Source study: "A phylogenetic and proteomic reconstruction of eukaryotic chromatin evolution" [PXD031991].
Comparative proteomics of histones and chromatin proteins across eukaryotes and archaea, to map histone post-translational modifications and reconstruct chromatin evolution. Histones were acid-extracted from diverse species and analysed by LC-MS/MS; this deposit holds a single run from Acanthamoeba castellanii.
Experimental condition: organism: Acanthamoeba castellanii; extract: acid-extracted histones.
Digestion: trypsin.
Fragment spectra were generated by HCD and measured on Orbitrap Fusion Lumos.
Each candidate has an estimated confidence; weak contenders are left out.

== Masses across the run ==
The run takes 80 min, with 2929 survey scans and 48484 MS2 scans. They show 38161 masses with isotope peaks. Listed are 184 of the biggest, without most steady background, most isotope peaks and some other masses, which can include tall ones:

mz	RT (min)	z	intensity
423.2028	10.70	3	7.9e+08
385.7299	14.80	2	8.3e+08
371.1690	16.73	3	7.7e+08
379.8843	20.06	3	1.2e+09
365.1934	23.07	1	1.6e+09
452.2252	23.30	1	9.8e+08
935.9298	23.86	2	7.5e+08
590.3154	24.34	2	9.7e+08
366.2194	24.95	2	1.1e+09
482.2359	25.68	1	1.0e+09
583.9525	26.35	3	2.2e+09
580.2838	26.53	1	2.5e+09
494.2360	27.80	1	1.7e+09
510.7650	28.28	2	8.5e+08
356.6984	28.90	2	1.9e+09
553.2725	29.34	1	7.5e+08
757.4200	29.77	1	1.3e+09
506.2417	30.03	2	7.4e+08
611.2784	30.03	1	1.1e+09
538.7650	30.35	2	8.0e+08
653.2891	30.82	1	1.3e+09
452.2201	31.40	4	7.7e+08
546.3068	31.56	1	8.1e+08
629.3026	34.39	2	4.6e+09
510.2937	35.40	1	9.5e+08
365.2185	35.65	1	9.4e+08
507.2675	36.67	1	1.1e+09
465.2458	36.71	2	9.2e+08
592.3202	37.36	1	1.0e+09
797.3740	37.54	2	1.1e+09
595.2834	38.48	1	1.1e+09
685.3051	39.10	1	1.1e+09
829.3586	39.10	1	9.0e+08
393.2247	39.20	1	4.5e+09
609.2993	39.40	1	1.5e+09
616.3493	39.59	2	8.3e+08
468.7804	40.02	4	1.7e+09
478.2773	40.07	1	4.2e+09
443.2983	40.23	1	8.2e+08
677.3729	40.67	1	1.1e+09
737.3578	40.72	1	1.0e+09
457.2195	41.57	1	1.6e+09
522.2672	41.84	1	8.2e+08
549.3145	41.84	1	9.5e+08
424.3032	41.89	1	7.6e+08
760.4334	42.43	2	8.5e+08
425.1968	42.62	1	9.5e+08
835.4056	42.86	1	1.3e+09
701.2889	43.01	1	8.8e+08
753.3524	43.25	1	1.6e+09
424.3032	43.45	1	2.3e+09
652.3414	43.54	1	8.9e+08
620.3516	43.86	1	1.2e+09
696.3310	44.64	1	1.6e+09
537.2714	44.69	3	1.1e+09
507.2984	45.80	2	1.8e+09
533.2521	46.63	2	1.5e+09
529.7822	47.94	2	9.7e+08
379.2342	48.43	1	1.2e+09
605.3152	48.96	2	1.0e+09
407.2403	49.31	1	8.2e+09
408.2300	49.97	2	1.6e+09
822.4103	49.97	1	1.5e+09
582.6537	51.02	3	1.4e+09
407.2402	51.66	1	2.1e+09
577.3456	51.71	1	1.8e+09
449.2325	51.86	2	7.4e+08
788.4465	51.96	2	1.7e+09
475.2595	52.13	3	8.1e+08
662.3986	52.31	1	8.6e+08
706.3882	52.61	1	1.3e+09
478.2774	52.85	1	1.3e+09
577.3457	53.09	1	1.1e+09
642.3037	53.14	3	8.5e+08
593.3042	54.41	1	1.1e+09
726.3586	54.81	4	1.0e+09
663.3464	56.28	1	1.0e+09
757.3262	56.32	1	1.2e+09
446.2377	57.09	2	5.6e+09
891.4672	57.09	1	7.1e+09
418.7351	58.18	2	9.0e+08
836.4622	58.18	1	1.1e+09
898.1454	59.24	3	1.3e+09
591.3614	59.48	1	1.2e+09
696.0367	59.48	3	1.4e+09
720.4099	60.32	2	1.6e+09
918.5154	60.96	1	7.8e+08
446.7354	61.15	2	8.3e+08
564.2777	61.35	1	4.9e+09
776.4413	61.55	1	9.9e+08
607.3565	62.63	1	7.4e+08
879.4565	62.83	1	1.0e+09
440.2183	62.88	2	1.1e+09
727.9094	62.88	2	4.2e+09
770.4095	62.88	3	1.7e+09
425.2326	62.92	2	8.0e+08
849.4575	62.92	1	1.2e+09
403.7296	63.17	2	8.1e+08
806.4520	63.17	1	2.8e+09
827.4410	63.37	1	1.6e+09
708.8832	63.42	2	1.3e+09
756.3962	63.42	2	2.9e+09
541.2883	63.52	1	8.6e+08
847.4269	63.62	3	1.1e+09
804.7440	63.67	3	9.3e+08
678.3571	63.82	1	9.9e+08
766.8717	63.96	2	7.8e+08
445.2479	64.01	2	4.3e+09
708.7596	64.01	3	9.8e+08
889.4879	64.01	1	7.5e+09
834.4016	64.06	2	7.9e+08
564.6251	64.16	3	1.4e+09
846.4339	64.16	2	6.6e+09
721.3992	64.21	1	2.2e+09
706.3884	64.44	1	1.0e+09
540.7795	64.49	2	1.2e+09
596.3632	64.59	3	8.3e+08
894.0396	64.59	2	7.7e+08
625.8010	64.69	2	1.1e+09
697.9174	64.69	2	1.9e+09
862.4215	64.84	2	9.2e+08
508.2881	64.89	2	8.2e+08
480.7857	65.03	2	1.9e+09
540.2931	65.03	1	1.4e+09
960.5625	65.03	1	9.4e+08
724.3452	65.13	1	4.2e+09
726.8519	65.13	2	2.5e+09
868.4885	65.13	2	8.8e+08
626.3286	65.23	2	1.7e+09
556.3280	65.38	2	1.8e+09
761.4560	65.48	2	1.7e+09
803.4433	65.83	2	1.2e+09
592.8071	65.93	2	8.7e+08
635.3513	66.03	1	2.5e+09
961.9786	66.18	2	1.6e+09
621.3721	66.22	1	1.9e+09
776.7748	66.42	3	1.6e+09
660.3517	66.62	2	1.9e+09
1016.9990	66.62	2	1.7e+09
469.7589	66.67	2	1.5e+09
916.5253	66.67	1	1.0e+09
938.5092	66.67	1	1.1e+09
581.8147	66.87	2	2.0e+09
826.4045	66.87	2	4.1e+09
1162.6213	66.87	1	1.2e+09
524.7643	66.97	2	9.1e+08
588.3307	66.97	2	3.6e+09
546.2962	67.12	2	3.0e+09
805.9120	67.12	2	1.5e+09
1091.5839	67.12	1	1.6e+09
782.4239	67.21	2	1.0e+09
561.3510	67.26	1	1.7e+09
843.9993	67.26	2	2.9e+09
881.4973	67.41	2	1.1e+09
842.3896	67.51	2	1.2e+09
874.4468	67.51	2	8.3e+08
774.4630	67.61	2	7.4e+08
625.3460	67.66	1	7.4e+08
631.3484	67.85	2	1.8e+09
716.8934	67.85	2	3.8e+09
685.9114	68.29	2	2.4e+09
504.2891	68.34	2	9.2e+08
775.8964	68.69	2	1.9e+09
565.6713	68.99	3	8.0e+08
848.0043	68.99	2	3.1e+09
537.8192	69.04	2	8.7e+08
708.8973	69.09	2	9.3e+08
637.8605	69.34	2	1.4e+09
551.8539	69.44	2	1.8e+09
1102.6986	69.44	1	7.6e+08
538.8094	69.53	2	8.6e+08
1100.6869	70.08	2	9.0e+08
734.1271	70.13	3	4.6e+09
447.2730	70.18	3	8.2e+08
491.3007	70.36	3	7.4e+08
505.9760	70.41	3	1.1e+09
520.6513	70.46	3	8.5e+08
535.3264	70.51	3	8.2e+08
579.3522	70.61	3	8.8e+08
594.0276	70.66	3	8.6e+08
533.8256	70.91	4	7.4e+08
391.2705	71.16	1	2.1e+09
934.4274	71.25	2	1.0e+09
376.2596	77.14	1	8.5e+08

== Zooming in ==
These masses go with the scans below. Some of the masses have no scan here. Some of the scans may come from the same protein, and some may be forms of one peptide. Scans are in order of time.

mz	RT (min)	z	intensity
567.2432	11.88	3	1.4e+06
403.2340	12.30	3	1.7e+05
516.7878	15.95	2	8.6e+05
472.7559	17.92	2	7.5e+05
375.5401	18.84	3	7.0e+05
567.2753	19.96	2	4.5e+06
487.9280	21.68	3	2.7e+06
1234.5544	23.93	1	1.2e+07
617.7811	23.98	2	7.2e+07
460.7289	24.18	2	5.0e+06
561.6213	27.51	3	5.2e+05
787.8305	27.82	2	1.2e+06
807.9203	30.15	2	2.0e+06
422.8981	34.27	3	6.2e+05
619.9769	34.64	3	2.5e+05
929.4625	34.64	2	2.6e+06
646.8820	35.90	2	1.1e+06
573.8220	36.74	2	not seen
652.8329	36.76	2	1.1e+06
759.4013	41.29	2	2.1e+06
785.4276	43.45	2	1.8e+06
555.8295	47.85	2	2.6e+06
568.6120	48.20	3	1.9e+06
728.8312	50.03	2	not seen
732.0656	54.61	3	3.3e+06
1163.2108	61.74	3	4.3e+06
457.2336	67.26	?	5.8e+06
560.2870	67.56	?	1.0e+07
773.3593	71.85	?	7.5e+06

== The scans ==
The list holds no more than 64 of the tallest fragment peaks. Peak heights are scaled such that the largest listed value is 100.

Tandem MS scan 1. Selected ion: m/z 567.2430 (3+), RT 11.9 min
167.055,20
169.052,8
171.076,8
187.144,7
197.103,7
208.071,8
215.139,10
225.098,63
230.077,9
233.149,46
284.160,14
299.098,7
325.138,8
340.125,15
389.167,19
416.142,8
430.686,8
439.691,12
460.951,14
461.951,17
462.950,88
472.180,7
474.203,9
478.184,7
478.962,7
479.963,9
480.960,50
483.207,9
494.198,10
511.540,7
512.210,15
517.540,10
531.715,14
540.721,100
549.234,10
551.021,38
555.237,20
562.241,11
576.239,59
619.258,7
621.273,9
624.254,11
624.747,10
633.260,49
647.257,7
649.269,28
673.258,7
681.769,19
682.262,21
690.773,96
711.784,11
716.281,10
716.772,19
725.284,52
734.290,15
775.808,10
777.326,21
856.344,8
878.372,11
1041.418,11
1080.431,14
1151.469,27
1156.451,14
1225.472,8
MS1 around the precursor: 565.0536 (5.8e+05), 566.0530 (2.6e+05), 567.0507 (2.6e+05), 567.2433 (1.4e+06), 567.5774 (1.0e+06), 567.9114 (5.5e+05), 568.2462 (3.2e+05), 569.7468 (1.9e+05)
Explained peaks: {"y_2": 233.149, "b_2": 225.098, "b_3": 340.125, "b_5": 512.210, "b_6": 649.269, "b_6^2": 325.138, "b_7": 777.326, "b_7^2": 389.167, "b_8": 878.372, "b_8^2": 439.691, "b_9^2": 483.207, "b_10": 1080.431, "b_10^2": 540.721, "b_11": 1151.469, "b_11^2": 576.239, "b_12^2": 633.260, "b_13^2": 690.773, "b_14^2": 734.290, "y_2-H2O": 215.139, "y_12-H2O^2": 621.273, "b_5-H2O": 494.198, "b_8-H2O^2": 430.686, "b_9-H2O^2": 474.203, "b_10-H2O^2": 531.715, "b_12-H2O^2": 624.254, "b_12-NH3^2": 624.747, "b_13-H2O^2": 681.769, "b_13-NH3^2": 682.262, "b_14-H2O^2": 725.284, "b_15-H2O^2": 775.808, "a_2": 197.103, "int. ND": 230.077, "int. DAND": 416.142}
Likeliest peptide: SHDTAHQTSDANDSTI
How sure: 99%

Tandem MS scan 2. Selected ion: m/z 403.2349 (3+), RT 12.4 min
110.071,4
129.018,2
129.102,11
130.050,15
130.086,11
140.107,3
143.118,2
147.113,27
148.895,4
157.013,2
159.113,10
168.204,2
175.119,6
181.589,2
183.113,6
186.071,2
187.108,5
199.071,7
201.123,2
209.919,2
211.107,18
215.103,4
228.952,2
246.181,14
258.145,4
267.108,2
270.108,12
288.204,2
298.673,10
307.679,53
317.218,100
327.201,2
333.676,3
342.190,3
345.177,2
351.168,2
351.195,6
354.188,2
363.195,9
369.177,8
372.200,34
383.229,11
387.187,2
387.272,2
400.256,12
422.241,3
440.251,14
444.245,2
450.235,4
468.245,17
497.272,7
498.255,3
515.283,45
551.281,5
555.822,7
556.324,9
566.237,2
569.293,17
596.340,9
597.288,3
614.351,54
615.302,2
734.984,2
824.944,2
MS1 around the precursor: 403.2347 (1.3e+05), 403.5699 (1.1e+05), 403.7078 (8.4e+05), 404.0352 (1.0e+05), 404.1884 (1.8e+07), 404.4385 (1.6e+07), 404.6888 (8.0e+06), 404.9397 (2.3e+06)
Explained peaks: none made
Likeliest peptide: unassigned

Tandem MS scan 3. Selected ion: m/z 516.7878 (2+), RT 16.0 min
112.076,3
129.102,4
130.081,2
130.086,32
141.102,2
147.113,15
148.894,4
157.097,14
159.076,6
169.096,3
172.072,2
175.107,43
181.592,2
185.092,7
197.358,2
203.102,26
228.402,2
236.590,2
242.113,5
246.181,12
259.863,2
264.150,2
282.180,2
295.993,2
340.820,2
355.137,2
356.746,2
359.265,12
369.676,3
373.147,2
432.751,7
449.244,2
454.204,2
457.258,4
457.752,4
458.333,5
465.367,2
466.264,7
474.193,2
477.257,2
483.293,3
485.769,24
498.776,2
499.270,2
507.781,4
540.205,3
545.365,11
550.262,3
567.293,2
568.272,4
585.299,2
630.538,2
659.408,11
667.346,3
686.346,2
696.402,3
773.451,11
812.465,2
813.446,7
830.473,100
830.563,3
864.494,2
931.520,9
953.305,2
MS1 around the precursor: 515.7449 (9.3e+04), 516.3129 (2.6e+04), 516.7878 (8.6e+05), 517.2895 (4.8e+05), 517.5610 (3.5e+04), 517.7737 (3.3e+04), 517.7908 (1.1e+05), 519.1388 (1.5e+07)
Explained peaks: {"y_1": 147.113, "y_2": 246.181, "y_3": 359.265, "y_4": 458.333, "y_5": 545.365, "y_6": 659.408, "y_7": 773.451, "y_8": 830.473, "y_9": 931.520, "y_9^2": 466.264, "b_2": 203.102, "y_1-H2O": 129.102, "y_1-NH3": 130.086, "y_8-H2O": 812.465, "y_8-NH3": 813.446, "y_9-H2O^2": 457.258, "y_9-NH3^2": 457.752, "b_2-H2O": 185.092, "b_3-H2O": 242.113, "a_2": 175.107, "precursor-H2O^2": 507.781, "int. TG": 159.076, "int. GN": 172.072, "int. GNNS": 373.147}
Likeliest peptide: TTGNNSVLVK
How sure: 99%

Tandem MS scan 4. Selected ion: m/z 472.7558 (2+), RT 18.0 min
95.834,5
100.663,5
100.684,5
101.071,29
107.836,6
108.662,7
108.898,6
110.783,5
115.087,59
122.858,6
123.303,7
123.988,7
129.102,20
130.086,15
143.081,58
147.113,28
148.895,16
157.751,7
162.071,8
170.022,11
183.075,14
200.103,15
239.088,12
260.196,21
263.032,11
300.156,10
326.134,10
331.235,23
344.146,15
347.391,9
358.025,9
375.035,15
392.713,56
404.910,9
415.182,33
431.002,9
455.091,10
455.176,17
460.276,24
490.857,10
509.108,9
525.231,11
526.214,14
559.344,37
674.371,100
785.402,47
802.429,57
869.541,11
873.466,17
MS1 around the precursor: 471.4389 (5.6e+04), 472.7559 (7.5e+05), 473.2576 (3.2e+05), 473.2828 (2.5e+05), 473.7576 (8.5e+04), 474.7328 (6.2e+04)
Explained peaks: {"y_1": 147.113, "y_2": 260.196, "y_3": 331.235, "y_4": 460.276, "y_5": 559.344, "y_6": 674.371, "y_7": 802.429, "y_8": 873.466, "b_2": 143.081, "y_1-H2O": 129.102, "y_1-NH3": 130.086, "y_7-NH3": 785.402, "y_7-H2O^2": 392.713, "a_2": 115.087, "int. AQ": 200.103, "int. VEA": 300.156, "int. DVE-H2O": 326.134, "int. DVE": 344.146, "int. DVEA": 415.182, "Q immonium": 101.071}
Likeliest peptide: AAQDVEAIK
How sure: 99%

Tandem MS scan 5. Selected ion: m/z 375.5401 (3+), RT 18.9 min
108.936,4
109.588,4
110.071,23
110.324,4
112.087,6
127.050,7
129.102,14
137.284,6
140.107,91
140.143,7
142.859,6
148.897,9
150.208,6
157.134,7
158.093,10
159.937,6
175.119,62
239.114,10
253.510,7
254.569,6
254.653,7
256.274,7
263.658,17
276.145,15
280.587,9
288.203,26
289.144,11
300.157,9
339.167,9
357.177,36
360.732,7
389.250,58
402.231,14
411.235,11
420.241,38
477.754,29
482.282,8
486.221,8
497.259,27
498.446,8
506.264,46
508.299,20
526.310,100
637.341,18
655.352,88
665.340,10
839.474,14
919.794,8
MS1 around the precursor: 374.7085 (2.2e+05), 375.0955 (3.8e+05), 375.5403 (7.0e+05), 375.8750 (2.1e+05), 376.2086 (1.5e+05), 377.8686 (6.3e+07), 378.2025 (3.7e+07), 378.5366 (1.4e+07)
Explained peaks: {"y_1": 175.119, "y_2": 288.203, "y_3": 389.250, "y_4": 526.310, "y_4^2": 263.658, "y_5": 655.352, "y_6": 839.474, "y_6^2": 420.241, "y_7^2": 477.754, "y_8^2": 506.264, "b_5^2": 300.157, "y_1-NH3": 158.093, "y_4-H2O": 508.299, "y_4-H2O^2": 254.653, "y_5-H2O": 637.341, "y_6-H2O^2": 411.235, "y_8-H2O^2": 497.259, "int. HT": 239.114, "int. GDK[Propionyl]": 357.177, "int. GDK[Propionyl]E": 486.221, "H immonium": 110.071, "R-NH3 immonium": 112.087}
Likeliest peptide: IGDK[Propionyl]EHTIR
How sure: 90%

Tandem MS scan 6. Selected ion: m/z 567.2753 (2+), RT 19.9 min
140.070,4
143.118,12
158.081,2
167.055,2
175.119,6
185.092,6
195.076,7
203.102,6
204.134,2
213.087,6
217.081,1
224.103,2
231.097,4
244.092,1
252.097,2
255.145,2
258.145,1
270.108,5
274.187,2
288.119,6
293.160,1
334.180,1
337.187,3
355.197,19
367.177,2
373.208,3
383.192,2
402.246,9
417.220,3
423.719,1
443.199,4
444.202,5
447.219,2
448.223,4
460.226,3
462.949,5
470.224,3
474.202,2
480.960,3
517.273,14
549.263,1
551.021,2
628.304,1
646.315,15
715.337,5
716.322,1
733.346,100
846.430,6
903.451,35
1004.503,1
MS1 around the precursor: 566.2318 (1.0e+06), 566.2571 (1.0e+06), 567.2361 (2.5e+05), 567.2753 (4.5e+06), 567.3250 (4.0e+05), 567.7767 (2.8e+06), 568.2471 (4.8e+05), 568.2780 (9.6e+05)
Explained peaks: {"y_1": 175.119, "y_2": 274.187, "y_3": 402.246, "y_4": 517.273, "y_5": 646.315, "y_6": 733.346, "y_6^2": 367.177, "y_7": 846.430, "y_7^2": 423.719, "y_8": 903.451, "y_9": 1004.503, "b_2": 231.097, "b_3": 288.119, "y_5-H2O": 628.304, "y_6-H2O": 715.337, "y_6-NH3": 716.322, "b_2-H2O": 213.087, "b_3-H2O": 270.108, "b_4-H2O": 383.192, "b_5-H2O": 470.224, "a_2": 203.102, "int. SE": 217.081, "int. DQ": 244.092, "int. GIS": 258.145}
Likeliest peptide: ETGISEDQVR
How sure: 99%

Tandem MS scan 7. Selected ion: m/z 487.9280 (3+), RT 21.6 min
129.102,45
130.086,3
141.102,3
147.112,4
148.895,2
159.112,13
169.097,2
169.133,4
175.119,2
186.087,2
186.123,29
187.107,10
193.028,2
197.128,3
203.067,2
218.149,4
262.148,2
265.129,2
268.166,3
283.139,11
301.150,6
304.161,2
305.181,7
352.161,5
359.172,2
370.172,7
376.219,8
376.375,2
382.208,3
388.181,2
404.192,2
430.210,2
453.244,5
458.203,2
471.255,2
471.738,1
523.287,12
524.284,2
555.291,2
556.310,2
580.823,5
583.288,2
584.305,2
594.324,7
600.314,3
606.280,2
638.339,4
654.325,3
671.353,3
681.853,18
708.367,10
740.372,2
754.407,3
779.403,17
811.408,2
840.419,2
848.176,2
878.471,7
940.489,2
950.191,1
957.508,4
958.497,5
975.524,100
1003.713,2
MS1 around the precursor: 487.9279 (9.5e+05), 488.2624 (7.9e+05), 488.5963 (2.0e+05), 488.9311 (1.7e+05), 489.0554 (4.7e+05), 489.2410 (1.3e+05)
Explained peaks: {"y_1": 147.112, "y_2": 218.149, "y_3": 305.181, "y_4": 376.219, "y_5": 523.287, "y_5^2": 262.148, "y_6": 594.324, "y_7": 708.367, "y_8": 779.403, "y_9": 878.471, "y_10": 975.524, "y_12^2": 580.823, "y_13^2": 638.339, "y_14^2": 681.853, "b_2": 187.107, "b_6": 584.305, "b_8": 754.407, "y_1-H2O": 129.102, "y_1-NH3": 130.086, "y_10-H2O": 957.508, "y_10-NH3": 958.497, "b_2-H2O": 169.097, "a_2": 159.112, "a_6": 556.310, "int. PV-CO": 169.133, "int. AN": 186.087, "int. GK": 186.123, "int. PV": 197.128, "int. SD": 203.067, "int. PVA": 268.166, "int. DGK": 301.150, "int. PVAN": 382.208, "int. SDGK": 388.181, "int. ANAF": 404.192, "int. PVANA": 453.244, "int. PVANAF": 600.314}
Likeliest peptide: VSDGKPVANAFASAK
How sure: 99%

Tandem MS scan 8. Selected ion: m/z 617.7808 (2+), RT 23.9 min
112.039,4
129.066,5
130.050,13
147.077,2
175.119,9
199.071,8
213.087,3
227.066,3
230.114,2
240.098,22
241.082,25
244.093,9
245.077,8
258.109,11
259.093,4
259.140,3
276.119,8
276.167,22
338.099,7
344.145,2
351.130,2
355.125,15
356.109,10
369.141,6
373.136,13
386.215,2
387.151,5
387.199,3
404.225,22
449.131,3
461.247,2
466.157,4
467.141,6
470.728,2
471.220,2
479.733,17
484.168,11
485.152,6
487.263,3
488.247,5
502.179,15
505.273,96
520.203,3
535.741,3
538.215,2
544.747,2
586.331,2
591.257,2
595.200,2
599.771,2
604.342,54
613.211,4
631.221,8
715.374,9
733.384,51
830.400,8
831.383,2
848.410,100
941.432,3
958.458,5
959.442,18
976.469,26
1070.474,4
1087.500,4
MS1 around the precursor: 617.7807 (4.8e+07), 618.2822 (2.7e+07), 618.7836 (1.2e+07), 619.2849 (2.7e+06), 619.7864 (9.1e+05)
Explained peaks: {"y_1": 175.119, "y_2": 276.167, "y_3": 404.225, "y_4": 505.273, "y_5": 604.342, "y_6": 733.384, "y_7": 848.410, "y_8": 976.469, "b_1": 130.050, "b_2": 259.093, "b_3": 387.151, "b_4": 502.179, "b_5": 631.221, "y_2-NH3": 259.140, "y_3-H2O": 386.215, "y_3-NH3": 387.199, "y_4-H2O": 487.263, "y_4-NH3": 488.247, "y_5-H2O": 586.331, "y_6-H2O": 715.374, "y_7-H2O": 830.400, "y_7-NH3": 831.383, "y_8-H2O": 958.458, "y_8-NH3": 959.442, "y_8-H2O^2": 479.733, "y_9-H2O": 1087.500, "y_9-NH3^2": 544.747, "b_2-H2O": 241.082, "b_3-H2O": 369.141, "b_4-H2O": 484.168, "b_4-NH3": 485.152, "b_5-H2O": 613.211, "int. DE-H2O": 227.066, "int. TQ": 230.114, "int. EQ-H2O": 240.098, "int. QD": 244.093, "int. DE": 245.077, "int. EQ": 258.109, "int. DEV": 344.145, "int. EQD-H2O": 355.125, "int. EQD": 373.136}
Likeliest peptide: [Acetyl]-SEQDEVTQTR
How sure: 99%

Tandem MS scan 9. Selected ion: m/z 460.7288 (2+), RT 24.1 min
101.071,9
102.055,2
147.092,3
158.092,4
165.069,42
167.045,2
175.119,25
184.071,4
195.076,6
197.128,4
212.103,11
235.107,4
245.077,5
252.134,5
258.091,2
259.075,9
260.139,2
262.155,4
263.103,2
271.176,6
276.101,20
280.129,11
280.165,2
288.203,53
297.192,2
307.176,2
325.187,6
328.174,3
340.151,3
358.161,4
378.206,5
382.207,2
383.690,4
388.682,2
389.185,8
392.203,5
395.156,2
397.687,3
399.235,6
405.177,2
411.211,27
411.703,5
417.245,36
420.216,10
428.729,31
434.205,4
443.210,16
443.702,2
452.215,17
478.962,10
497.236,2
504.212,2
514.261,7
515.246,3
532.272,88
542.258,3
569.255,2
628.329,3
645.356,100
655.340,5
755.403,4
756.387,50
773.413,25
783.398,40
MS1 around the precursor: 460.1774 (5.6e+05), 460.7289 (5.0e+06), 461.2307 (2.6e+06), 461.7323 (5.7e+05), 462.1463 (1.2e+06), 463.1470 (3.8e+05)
Explained peaks: {"y_1": 175.119, "y_2": 288.203, "y_3": 417.245, "y_4": 532.272, "y_5": 645.356, "y_6": 773.413, "b_2": 276.101, "b_3": 389.185, "b_4": 504.212, "y_1-NH3": 158.092, "y_2-NH3": 271.176, "y_3-H2O": 399.235, "y_4-H2O": 514.261, "y_4-NH3": 515.246, "y_5-NH3": 628.329, "y_6-H2O": 755.403, "y_6-NH3": 756.387, "y_6-H2O^2": 378.206, "b_2-CH4SO": 212.103, "b_2-H2O": 258.091, "b_2-NH3": 259.075, "b_3-CH4SO": 325.187, "b_5-CH4SO": 569.255, "precursor-CH4SO^2": 428.729, "precursor-NH3^2": 452.215, "int. DE": 245.077, "int. LDE-H2O": 340.151, "int. LDE": 358.161, "Q immonium": 101.071, "E immonium": 102.055}
Likeliest peptide: M[Oxidation]QLDELR
How sure: 99%

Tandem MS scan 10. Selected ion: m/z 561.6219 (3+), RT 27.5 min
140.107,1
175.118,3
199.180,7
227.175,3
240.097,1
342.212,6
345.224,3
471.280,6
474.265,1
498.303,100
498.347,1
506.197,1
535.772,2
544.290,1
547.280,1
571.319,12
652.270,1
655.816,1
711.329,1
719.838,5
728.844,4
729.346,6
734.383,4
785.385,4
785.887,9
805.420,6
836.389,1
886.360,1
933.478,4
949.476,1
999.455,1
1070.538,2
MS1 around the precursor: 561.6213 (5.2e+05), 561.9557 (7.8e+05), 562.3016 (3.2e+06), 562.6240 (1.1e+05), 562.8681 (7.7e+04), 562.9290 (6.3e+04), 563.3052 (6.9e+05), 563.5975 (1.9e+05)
Explained peaks: {"y_1": 175.118, "y_3": 345.224, "y_4": 474.265, "y_5": 571.319, "y_6": 734.383, "y_7": 805.420, "y_8": 933.478, "y_9": 1070.538, "y_9^2": 535.772, "y_12^2": 728.844, "y_13^2": 785.385, "b_2": 227.175, "b_8": 949.476, "y_12-H2O^2": 719.838, "a_2": 199.180, "y_12^2 iso1": 729.346}
Likeliest peptide: ILEQEHQAYPEAVR
How sure: 99%

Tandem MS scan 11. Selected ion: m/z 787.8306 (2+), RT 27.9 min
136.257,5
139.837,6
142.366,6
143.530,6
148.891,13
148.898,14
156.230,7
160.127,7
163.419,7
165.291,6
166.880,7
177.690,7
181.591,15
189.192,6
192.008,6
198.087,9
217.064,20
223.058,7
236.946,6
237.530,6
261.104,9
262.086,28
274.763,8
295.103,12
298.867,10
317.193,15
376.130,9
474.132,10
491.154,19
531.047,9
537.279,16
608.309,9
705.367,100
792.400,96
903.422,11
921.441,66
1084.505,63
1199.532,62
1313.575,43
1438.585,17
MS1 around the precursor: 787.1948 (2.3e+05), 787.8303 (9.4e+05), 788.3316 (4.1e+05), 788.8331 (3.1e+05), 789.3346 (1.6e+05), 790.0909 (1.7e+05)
Explained peaks: {"y_3": 317.193, "y_5": 537.279, "y_6": 608.309, "y_7": 705.367, "y_8": 792.400, "y_9": 921.441, "y_10": 1084.505, "y_11": 1199.532, "y_12": 1313.575, "b_2": 262.086, "b_3": 376.130, "b_4": 491.154, "b_2-CH4SO": 198.087, "b_4-NH3": 474.132}
Likeliest peptide: M[Oxidation]NNDYESPAGYAAR
How sure: 99%

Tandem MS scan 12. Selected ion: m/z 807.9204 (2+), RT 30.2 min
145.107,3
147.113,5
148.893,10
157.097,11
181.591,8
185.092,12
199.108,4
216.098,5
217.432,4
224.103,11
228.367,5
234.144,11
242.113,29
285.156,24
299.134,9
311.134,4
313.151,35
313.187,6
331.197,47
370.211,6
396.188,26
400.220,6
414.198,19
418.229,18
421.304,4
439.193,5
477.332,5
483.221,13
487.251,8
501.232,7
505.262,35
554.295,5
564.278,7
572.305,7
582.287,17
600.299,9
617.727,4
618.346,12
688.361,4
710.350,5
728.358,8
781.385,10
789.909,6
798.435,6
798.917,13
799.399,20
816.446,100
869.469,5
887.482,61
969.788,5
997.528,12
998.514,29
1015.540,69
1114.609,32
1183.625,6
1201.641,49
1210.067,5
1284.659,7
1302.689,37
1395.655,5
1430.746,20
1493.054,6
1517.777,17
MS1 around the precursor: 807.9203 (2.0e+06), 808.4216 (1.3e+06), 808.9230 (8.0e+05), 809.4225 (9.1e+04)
Explained peaks: {"y_1": 147.113, "y_2": 234.144, "y_3": 331.197, "y_4": 418.229, "y_5": 505.262, "y_6": 618.346, "y_8": 816.446, "y_9": 887.482, "y_10": 1015.540, "y_11": 1114.609, "y_12": 1201.641, "y_13": 1302.689, "y_15": 1430.746, "y_16": 1517.777, "b_2": 185.092, "b_3": 242.113, "b_4": 313.151, "b_5": 414.198, "b_6": 501.232, "b_7": 600.299, "b_8": 728.358, "b_9": 799.399, "y_3-H2O": 313.187, "y_4-H2O": 400.220, "y_5-H2O": 487.251, "y_8-H2O": 798.435, "y_9-H2O": 869.469, "y_10-H2O": 997.528, "y_10-NH3": 998.514, "y_12-H2O": 1183.625, "b_3-H2O": 224.103, "b_5-H2O": 396.188, "b_6-H2O": 483.221, "b_7-H2O": 582.287, "b_8-H2O": 710.350, "b_9-H2O": 781.385, "a_2": 157.097, "a_4": 285.156, "a_7": 572.305, "precursor-H2O^2": 798.917, "int. PT": 199.108, "int. SGA": 216.098}
Likeliest peptide: PSGATSVQAPTISSPSK
How sure: 99%

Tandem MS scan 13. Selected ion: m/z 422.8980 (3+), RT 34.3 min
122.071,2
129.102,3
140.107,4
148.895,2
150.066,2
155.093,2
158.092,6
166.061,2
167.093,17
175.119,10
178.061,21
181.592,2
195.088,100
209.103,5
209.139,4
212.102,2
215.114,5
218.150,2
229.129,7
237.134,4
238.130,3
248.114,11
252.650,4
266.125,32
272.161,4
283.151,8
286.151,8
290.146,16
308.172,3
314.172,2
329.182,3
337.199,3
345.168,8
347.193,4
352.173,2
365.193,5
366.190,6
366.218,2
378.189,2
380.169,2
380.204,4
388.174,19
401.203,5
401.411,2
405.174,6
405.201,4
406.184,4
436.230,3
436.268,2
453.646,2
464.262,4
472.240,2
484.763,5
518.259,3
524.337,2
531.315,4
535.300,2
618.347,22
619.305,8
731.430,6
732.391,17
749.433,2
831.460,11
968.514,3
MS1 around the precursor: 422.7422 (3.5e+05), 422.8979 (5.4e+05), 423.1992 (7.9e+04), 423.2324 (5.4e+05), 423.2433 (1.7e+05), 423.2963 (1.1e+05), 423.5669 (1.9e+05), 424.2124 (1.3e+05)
Explained peaks: {"y_1": 175.119, "y_2": 290.146, "y_3": 405.174, "y_4": 518.259, "y_5": 619.305, "y_6": 732.391, "y_7": 831.460, "y_8": 968.514, "y_8^2": 484.763, "b_5": 436.230, "b_6": 535.300, "b_8": 749.433, "b_8-H2O^2": 366.218, "a_3": 158.092, "int. GIH": 308.172, "int. GGIH": 365.193}
Likeliest peptide: AGGIHVLTIDDR
How sure: 99%

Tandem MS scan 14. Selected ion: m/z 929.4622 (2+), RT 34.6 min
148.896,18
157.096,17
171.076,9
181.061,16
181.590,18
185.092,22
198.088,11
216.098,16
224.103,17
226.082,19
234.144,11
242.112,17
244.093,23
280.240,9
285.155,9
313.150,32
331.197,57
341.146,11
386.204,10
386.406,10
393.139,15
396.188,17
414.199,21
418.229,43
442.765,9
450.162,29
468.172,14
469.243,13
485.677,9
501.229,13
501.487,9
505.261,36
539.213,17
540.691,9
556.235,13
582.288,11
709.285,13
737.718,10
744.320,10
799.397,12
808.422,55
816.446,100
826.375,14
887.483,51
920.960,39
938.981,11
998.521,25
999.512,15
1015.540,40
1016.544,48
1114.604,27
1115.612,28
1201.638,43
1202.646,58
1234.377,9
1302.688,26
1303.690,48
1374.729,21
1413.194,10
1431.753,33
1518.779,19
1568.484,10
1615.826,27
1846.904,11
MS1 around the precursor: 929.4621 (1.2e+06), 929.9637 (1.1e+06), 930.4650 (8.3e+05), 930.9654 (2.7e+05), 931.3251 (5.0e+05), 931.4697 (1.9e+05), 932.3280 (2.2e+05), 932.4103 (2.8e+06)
Against scan 12, this peptide measures about 243.08 Da heavier. The peaks in common include scan 12's y_4, y_5, y_8, y_9, y_10, y_11, y_12 and y_13. Moved by the same mass: scan 12's b_4 to 556.235 (b_6 here), b_6 to 744.320 (b_8 here).
Explained peaks: {"y_2": 234.144, "y_3": 331.197, "y_4": 418.229, "y_5": 505.261, "y_8": 816.446, "y_9": 887.483, "y_10": 1015.540, "y_11": 1114.604, "y_12": 1201.638, "y_13": 1302.688, "b_2": 244.093, "b_3": 341.146, "b_6": 556.235, "b_8": 744.320, "y_10-NH3": 998.521, "b_2-H2O": 226.082, "b_5-NH3": 468.172, "b_6-NH3": 539.213, "a_2": 216.098, "a_3": 313.150, "int. PS-CO": 157.096, "int. PS": 185.092, "int. PSG-H2O": 224.103, "int. PSG": 242.112, "int. SVQA": 386.204, "int. PSGAT": 414.199, "int. PSGATS": 501.229, "y_10 iso1": 1016.544, "y_11 iso1": 1115.612, "y_12 iso1": 1202.646}
Likeliest peptide: QDPSGATSVQAPTISSPSK
How sure: 99%

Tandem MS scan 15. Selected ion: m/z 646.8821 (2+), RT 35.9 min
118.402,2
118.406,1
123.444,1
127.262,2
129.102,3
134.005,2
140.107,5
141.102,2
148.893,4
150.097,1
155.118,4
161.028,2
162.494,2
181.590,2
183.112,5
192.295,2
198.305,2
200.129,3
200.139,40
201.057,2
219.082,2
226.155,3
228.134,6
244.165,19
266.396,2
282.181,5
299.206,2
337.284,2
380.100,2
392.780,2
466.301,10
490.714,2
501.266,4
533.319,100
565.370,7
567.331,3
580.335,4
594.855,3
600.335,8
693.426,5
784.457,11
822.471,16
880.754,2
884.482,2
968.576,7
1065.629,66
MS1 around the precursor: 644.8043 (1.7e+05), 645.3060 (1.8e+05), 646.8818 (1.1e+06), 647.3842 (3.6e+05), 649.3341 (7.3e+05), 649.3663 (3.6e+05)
Explained peaks: {"y_2": 244.165, "y_4": 501.266, "y_5": 600.335, "y_6": 784.457, "y_7": 968.576, "y_8": 1065.629, "y_8^2": 533.319, "b_2": 228.134, "b_5": 693.426, "y_1-H2O": 129.102, "y_2-H2O": 226.155, "a_2": 200.139, "int. PK[Propionyl]": 282.181, "int. PK[Propionyl]K[Propionyl]": 466.301, "int. PK[Propionyl]K[Propionyl]V": 565.370, "int. PK[Propionyl]K[Propionyl]VQE": 822.471}
Likeliest peptide: NLPK[Propionyl]K[Propionyl]VQEPK
How sure: 90%

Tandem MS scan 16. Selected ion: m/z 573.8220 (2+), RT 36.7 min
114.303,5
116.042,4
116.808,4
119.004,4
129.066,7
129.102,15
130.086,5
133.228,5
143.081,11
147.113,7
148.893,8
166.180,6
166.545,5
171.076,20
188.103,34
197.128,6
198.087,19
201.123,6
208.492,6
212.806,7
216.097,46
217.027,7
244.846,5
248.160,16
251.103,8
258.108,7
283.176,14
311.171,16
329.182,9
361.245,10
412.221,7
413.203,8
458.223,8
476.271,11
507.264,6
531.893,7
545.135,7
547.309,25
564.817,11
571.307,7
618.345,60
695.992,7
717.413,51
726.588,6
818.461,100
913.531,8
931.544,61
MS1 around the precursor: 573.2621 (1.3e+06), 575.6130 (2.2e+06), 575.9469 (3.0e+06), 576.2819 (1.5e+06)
Explained peaks: {"y_1": 147.113, "y_2": 248.160, "y_3": 361.245, "y_4": 476.271, "y_5": 547.309, "y_6": 618.345, "y_7": 717.413, "y_8": 818.461, "y_9": 931.544, "b_2": 216.097, "b_3": 329.182, "y_1-H2O": 129.102, "y_1-NH3": 130.086, "y_9-H2O": 913.531, "b_2-H2O": 198.087, "b_3-H2O": 311.171, "b_4-H2O": 412.221, "b_4-NH3": 413.203, "a_2": 188.103, "precursor-H2O^2": 564.817, "int. AA": 143.081, "int. TV": 201.123, "int. AAD": 258.108}
Likeliest peptide: NTLTVAADITK
How sure: 99%

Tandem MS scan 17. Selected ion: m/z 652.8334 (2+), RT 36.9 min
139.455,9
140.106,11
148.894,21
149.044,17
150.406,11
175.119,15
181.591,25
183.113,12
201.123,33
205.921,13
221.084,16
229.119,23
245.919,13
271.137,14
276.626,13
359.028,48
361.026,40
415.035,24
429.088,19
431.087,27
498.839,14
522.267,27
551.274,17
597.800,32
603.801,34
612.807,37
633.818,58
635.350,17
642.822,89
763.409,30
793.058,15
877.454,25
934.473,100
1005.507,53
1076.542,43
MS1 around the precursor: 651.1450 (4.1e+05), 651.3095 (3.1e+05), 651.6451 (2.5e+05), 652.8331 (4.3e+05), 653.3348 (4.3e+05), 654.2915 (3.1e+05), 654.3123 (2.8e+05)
Explained peaks: {"y_1": 175.119, "y_4": 522.267, "y_5": 635.350, "y_7": 763.409, "y_8": 877.454, "y_9": 934.473, "y_10": 1005.507, "y_11": 1076.542, "b_2": 229.119, "a_2": 201.123}
Likeliest peptide: EVAAGNGAIFEAR
How sure: 99%

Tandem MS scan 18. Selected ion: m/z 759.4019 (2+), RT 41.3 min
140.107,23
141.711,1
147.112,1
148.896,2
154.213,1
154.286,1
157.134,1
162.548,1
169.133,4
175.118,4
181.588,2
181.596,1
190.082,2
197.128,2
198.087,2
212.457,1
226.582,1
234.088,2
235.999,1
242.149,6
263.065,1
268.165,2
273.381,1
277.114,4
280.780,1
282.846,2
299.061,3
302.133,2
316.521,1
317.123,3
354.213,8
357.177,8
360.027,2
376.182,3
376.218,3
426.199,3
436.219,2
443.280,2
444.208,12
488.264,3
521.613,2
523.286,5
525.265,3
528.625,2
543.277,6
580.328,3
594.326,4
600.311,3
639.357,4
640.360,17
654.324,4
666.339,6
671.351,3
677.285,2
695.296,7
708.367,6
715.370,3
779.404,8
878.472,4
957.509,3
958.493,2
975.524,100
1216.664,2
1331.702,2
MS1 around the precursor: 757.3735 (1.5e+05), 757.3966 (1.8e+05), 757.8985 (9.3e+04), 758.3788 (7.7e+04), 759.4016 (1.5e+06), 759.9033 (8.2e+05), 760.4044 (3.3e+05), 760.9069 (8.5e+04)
Relative to scan 7, the neutral mass is about 56.03 Da heavier. Shared peaks include that scan's y_1, y_4, y_5, y_6, y_7, y_8, y_9 and y_10.
Explained peaks: {"y_1": 147.112, "y_4": 376.218, "y_5": 523.286, "y_6": 594.326, "y_7": 708.367, "y_8": 779.404, "y_9": 878.472, "y_10": 975.524, "y_10^2": 488.264, "y_11^2": 580.328, "y_12": 1216.664, "y_13": 1331.702, "b_3": 302.133, "b_5": 543.277, "y_10-H2O": 957.509, "y_10-NH3": 958.493, "b_5-H2O": 525.265, "int. PV-CO": 169.133, "int. PV": 197.128, "int. GK[Propionyl]": 242.149, "int. PVA": 268.165, "int. DGK[Propionyl]": 357.177, "int. SDGK[Propionyl]": 444.208, "int. PVANAF": 600.311}
Likeliest peptide: VSDGK[Propionyl]PVANAFASAK
How sure: 90%

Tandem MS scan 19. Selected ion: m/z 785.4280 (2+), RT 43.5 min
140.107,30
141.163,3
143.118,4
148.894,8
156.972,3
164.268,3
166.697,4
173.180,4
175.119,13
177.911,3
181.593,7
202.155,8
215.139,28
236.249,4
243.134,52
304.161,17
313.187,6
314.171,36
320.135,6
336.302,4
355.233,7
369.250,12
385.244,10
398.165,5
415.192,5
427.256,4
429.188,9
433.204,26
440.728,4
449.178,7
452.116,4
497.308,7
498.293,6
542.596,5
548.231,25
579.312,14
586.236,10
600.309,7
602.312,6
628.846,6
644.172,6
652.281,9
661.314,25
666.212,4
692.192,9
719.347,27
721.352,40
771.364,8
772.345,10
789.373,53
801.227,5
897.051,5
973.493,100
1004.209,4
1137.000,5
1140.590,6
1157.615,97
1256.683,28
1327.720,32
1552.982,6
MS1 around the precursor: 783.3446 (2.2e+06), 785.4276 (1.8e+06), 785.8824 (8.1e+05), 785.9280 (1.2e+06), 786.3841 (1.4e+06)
Explained peaks: {"y_1": 175.119, "y_2": 304.161, "y_3": 433.204, "y_4": 548.231, "y_5": 661.314, "y_6": 789.373, "y_7": 973.493, "y_8": 1157.615, "y_8^2": 579.312, "y_9": 1256.683, "y_9^2": 628.846, "y_10": 1327.720, "b_2": 243.134, "b_3": 314.171, "y_3-H2O": 415.192, "y_6-H2O": 771.364, "y_6-NH3": 772.345, "y_8-NH3": 1140.590, "a_2": 215.139, "int. K[Propionyl]Q": 313.187, "int. AVK[Propionyl]": 355.233, "int. K[Propionyl]K[Propionyl]": 369.250, "int. K[Propionyl]K[Propionyl]Q": 497.308}
Likeliest peptide: LEAVK[Propionyl]K[Propionyl]QIDEER
How sure: 90%

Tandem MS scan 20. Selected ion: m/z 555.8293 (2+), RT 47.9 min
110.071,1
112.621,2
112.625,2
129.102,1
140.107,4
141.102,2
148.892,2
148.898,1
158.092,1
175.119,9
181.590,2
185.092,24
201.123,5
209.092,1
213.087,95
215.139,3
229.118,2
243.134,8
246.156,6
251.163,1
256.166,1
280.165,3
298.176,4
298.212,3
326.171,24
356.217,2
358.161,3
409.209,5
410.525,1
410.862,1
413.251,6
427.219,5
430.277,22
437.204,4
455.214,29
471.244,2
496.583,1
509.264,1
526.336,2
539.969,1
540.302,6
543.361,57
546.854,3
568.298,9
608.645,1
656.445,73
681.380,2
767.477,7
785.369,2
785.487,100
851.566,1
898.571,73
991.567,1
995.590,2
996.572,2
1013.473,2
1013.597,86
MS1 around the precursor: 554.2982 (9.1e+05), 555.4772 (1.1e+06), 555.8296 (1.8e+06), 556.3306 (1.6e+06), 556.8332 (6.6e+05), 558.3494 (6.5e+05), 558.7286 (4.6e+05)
Explained peaks: {"y_1": 175.119, "y_2": 246.156, "y_3": 430.277, "y_4": 543.361, "y_5": 656.445, "y_6": 785.487, "y_7": 898.571, "y_8": 1013.597, "b_2": 213.087, "b_3": 326.171, "b_4": 455.214, "b_5": 568.298, "b_6": 681.380, "y_1-NH3": 158.092, "y_3-NH3": 413.251, "y_4-NH3": 526.336, "y_6-H2O": 767.477, "y_8-H2O": 995.590, "y_8-NH3": 996.572, "b_4-H2O": 437.204, "a_2": 185.092, "a_3": 298.176, "a_4": 427.219, "a_5": 540.302, "int. DI-CO": 201.123, "int. IE-CO": 215.139, "int. DI": 229.118, "int. IE": 243.134, "int. K[Propionyl]A": 256.166, "int. IK[Propionyl]": 298.212, "int. IEI": 356.217, "int. DIE": 358.161, "int. DIEI": 471.244}
Likeliest peptide: PDIEIIK[Propionyl]AR
How sure: 90%

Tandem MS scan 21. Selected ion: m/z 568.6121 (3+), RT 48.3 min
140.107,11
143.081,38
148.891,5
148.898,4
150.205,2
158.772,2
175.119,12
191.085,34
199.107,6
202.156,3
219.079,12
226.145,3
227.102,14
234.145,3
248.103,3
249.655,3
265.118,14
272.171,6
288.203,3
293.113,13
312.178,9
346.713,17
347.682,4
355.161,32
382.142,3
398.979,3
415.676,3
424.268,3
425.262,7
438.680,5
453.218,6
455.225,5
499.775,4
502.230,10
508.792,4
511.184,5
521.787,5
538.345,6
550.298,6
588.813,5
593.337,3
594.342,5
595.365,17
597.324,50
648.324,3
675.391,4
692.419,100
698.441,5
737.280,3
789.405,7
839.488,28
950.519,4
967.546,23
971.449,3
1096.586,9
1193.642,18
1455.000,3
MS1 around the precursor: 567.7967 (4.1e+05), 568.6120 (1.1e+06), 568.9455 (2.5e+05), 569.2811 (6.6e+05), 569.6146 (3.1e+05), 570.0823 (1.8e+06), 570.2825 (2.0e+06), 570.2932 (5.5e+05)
Explained peaks: {"y_1": 175.119, "y_2": 312.178, "y_3": 425.262, "y_4": 538.345, "y_5": 595.365, "y_6": 692.419, "y_6^2": 346.713, "y_7": 839.488, "y_8": 967.546, "y_9": 1096.586, "y_10": 1193.642, "y_10^2": 597.324, "b_2": 219.079, "b_3": 382.142, "b_4": 511.184, "b_6": 737.280, "y_6-NH3": 675.391, "y_8-NH3": 950.519, "y_10-NH3^2": 588.813, "a_2": 191.085, "int. EP-CO": 199.107, "int. EP": 227.102, "int. YE-CO": 265.118, "int. YE": 293.113, "int. PEQ": 355.161, "int. PEQF": 502.230}
Likeliest peptide: SMYEPEQFPGLIHR
How sure: 99%

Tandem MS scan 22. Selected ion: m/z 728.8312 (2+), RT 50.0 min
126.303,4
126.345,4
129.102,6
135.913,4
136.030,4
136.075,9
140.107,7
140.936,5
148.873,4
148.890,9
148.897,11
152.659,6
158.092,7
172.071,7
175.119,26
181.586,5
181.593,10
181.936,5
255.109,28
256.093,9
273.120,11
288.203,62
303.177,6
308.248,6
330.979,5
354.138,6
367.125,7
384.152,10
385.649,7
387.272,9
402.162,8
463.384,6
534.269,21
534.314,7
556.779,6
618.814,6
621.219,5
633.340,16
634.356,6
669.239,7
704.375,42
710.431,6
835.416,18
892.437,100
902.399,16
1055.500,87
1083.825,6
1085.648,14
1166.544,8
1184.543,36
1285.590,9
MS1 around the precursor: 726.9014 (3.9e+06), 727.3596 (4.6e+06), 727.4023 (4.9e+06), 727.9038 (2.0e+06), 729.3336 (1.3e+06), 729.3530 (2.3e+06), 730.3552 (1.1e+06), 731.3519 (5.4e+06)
Explained peaks: {"y_1": 175.119, "y_2": 288.203, "y_4": 534.269, "y_5": 633.340, "y_6": 704.375, "y_7": 835.416, "y_8": 892.437, "y_9": 1055.500, "y_10": 1184.543, "y_11": 1285.590, "b_2": 172.071, "b_3": 273.120, "b_4": 402.162, "y_1-NH3": 158.092, "b_3-H2O": 255.109, "b_3-NH3": 256.093, "b_4-H2O": 384.152, "Y immonium": 136.075}
Likeliest peptide: NGTEYGMAVMDIR
How sure: 99%

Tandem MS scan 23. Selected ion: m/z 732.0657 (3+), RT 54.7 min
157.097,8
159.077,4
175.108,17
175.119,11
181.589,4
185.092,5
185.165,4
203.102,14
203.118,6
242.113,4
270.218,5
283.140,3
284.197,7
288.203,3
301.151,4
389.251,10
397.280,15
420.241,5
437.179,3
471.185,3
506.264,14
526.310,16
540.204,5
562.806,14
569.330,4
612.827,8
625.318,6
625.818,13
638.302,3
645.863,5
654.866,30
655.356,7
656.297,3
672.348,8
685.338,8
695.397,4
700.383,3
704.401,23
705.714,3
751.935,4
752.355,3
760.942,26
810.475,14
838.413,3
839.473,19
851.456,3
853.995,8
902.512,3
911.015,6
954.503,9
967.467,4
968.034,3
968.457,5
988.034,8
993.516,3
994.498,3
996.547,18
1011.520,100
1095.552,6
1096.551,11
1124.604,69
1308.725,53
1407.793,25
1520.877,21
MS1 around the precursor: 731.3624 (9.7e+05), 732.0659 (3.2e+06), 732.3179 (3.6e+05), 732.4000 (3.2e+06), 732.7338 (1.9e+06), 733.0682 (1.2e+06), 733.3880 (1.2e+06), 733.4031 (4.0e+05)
Against scan 5, the neutral mass is about 1069.58 Da heavier. Shared peaks include that scan's y_1, y_2, y_3, y_4, y_5, y_6, y_6^2 and y_8^2.
Explained peaks: {"y_1": 175.119, "y_2": 288.203, "y_3": 389.251, "y_4": 526.310, "y_5": 655.356, "y_6": 839.473, "y_6^2": 420.241, "y_7": 954.503, "y_8": 1011.520, "y_8^2": 506.264, "y_9": 1124.604, "y_9^2": 562.806, "y_10": 1308.725, "y_10^2": 654.866, "y_11": 1407.793, "y_11^2": 704.401, "y_12": 1520.877, "y_12^2": 760.942, "y_13^2": 810.475, "y_14^2": 853.995, "y_15^2": 911.015, "y_16^2": 968.034, "y_17^2": 996.547, "b_2": 203.102, "y_8-H2O": 993.516, "y_8-NH3": 994.498, "y_10-H2O^2": 645.863, "y_11-H2O^2": 695.397, "y_12-H2O^2": 751.935, "y_17-NH3^2": 988.034, "b_2-H2O": 185.092, "b_3-H2O": 242.113, "b_5-NH3": 471.185, "b_7-H2O": 656.297, "a_2": 175.108, "int. TG": 159.077, "int. NSV-H2O": 283.140, "int. VK[Propionyl]": 284.197, "int. NSV": 301.151, "int. LVK[Propionyl]": 397.280}
Likeliest peptide: TTGNNSVLVK[Propionyl]IGDK[Propionyl]EHTIR
How sure: 90%

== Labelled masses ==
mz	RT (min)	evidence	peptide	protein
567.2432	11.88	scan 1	SHDTAHQTSDANDSTI	Copper-containing nitrite reductase (A0A060HHW1)
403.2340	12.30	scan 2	not assigned	-
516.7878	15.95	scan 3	TTGNNSVLVK	accA
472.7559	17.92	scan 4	AAQDVEAIK	Uncharacterized protein (A0A060HK50)
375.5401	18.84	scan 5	IGDK[Propionyl]EHTIR	accA
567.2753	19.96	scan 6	ETGISEDQVR	DUF541 domain-containing protein (A0A060HH59)
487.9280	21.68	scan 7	VSDGKPVANAFASAK	Uncharacterized protein (A0A060HK50)
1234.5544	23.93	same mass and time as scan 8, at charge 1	[Acetyl]-SEQDEVTQTR	rps11p
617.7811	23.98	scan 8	[Acetyl]-SEQDEVTQTR	rps11p
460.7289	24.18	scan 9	M[Oxidation]QLDELR	Uncharacterized protein (A0A060HI81)
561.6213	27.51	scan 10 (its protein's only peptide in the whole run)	ILEQEHQAYPEAVR	purN (rests on one peptide)
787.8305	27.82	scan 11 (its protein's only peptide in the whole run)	M[Oxidation]NNDYESPAGYAAR	Uncharacterized protein (A0A060HNW2) (rests on one peptide)
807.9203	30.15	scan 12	PSGATSVQAPTISSPSK	Copper-containing nitrite reductase (A0A060HHW1)
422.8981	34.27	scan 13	AGGIHVLTIDDR	rpl3p
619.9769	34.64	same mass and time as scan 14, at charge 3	QDPSGATSVQAPTISSPSK	Copper-containing nitrite reductase (A0A060HHW1)
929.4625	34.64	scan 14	QDPSGATSVQAPTISSPSK	Copper-containing nitrite reductase (A0A060HHW1)
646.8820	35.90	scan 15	NLPK[Propionyl]K[Propionyl]VQEPK	rpl3p
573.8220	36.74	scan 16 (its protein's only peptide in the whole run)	NTLTVAADITK	fabG (rests on one peptide)
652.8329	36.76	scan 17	EVAAGNGAIFEAR	Copper-containing nitrite reductase (A0A060HHW1)
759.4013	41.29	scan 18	VSDGK[Propionyl]PVANAFASAK	Uncharacterized protein (A0A060HK50)
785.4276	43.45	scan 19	LEAVK[Propionyl]K[Propionyl]QIDEER	Uncharacterized protein (A0A060HI81)
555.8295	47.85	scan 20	PDIEIIK[Propionyl]AR	Double-stranded DNA-binding protein (A0A060HGN1)
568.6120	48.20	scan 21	SMYEPEQFPGLIHR	tbp
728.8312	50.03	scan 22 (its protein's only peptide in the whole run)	NGTEYGMAVMDIR	Putative signal transduction response regulator, receiver domain (A0A060HFD6) (rests on one peptide)
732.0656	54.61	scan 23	TTGNNSVLVK[Propionyl]IGDK[Propionyl]EHTIR	accA
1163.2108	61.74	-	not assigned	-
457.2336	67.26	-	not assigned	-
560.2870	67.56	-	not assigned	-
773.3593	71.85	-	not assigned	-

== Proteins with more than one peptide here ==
- Scans 1, 12, 14 and 17: 4 peptides of Copper-containing nitrite reductase (NVIE_019250, A0A060HHW1, Nitrososphaera viennensis). These scans cover residues 263-275 and 336-370 of its 468 residues.
- Scans 3, 5 and 23: 3 peptides of Biotin carboxyl carrier protein of putative acetyl-CoA/ propionyl-CoA carboxylase (accA, A0A060HPY2, Nitrososphaera viennensis). These scans cover residues 19-37 of its 170 residues.
- Scans 4, 7 and 18: 2 peptides of Uncharacterized protein (NVIE_014340, A0A060HK50, Nitrososphaera viennensis). These scans cover residues 65-79 and 190-198 of its 230 residues.
- Scans 9 and 19: 2 peptides of Uncharacterized protein (NVIE_007860, A0A060HI81, Nitrososphaera viennensis). These scans cover residues 45-63 of its 314 residues.
- Scans 13 and 15: 2 peptides of 50S ribosomal protein L3 (rpl3p, A0A060HGI5, Nitrososphaera viennensis). These scans cover residues 50-61 and 316-325 of its 332 residues.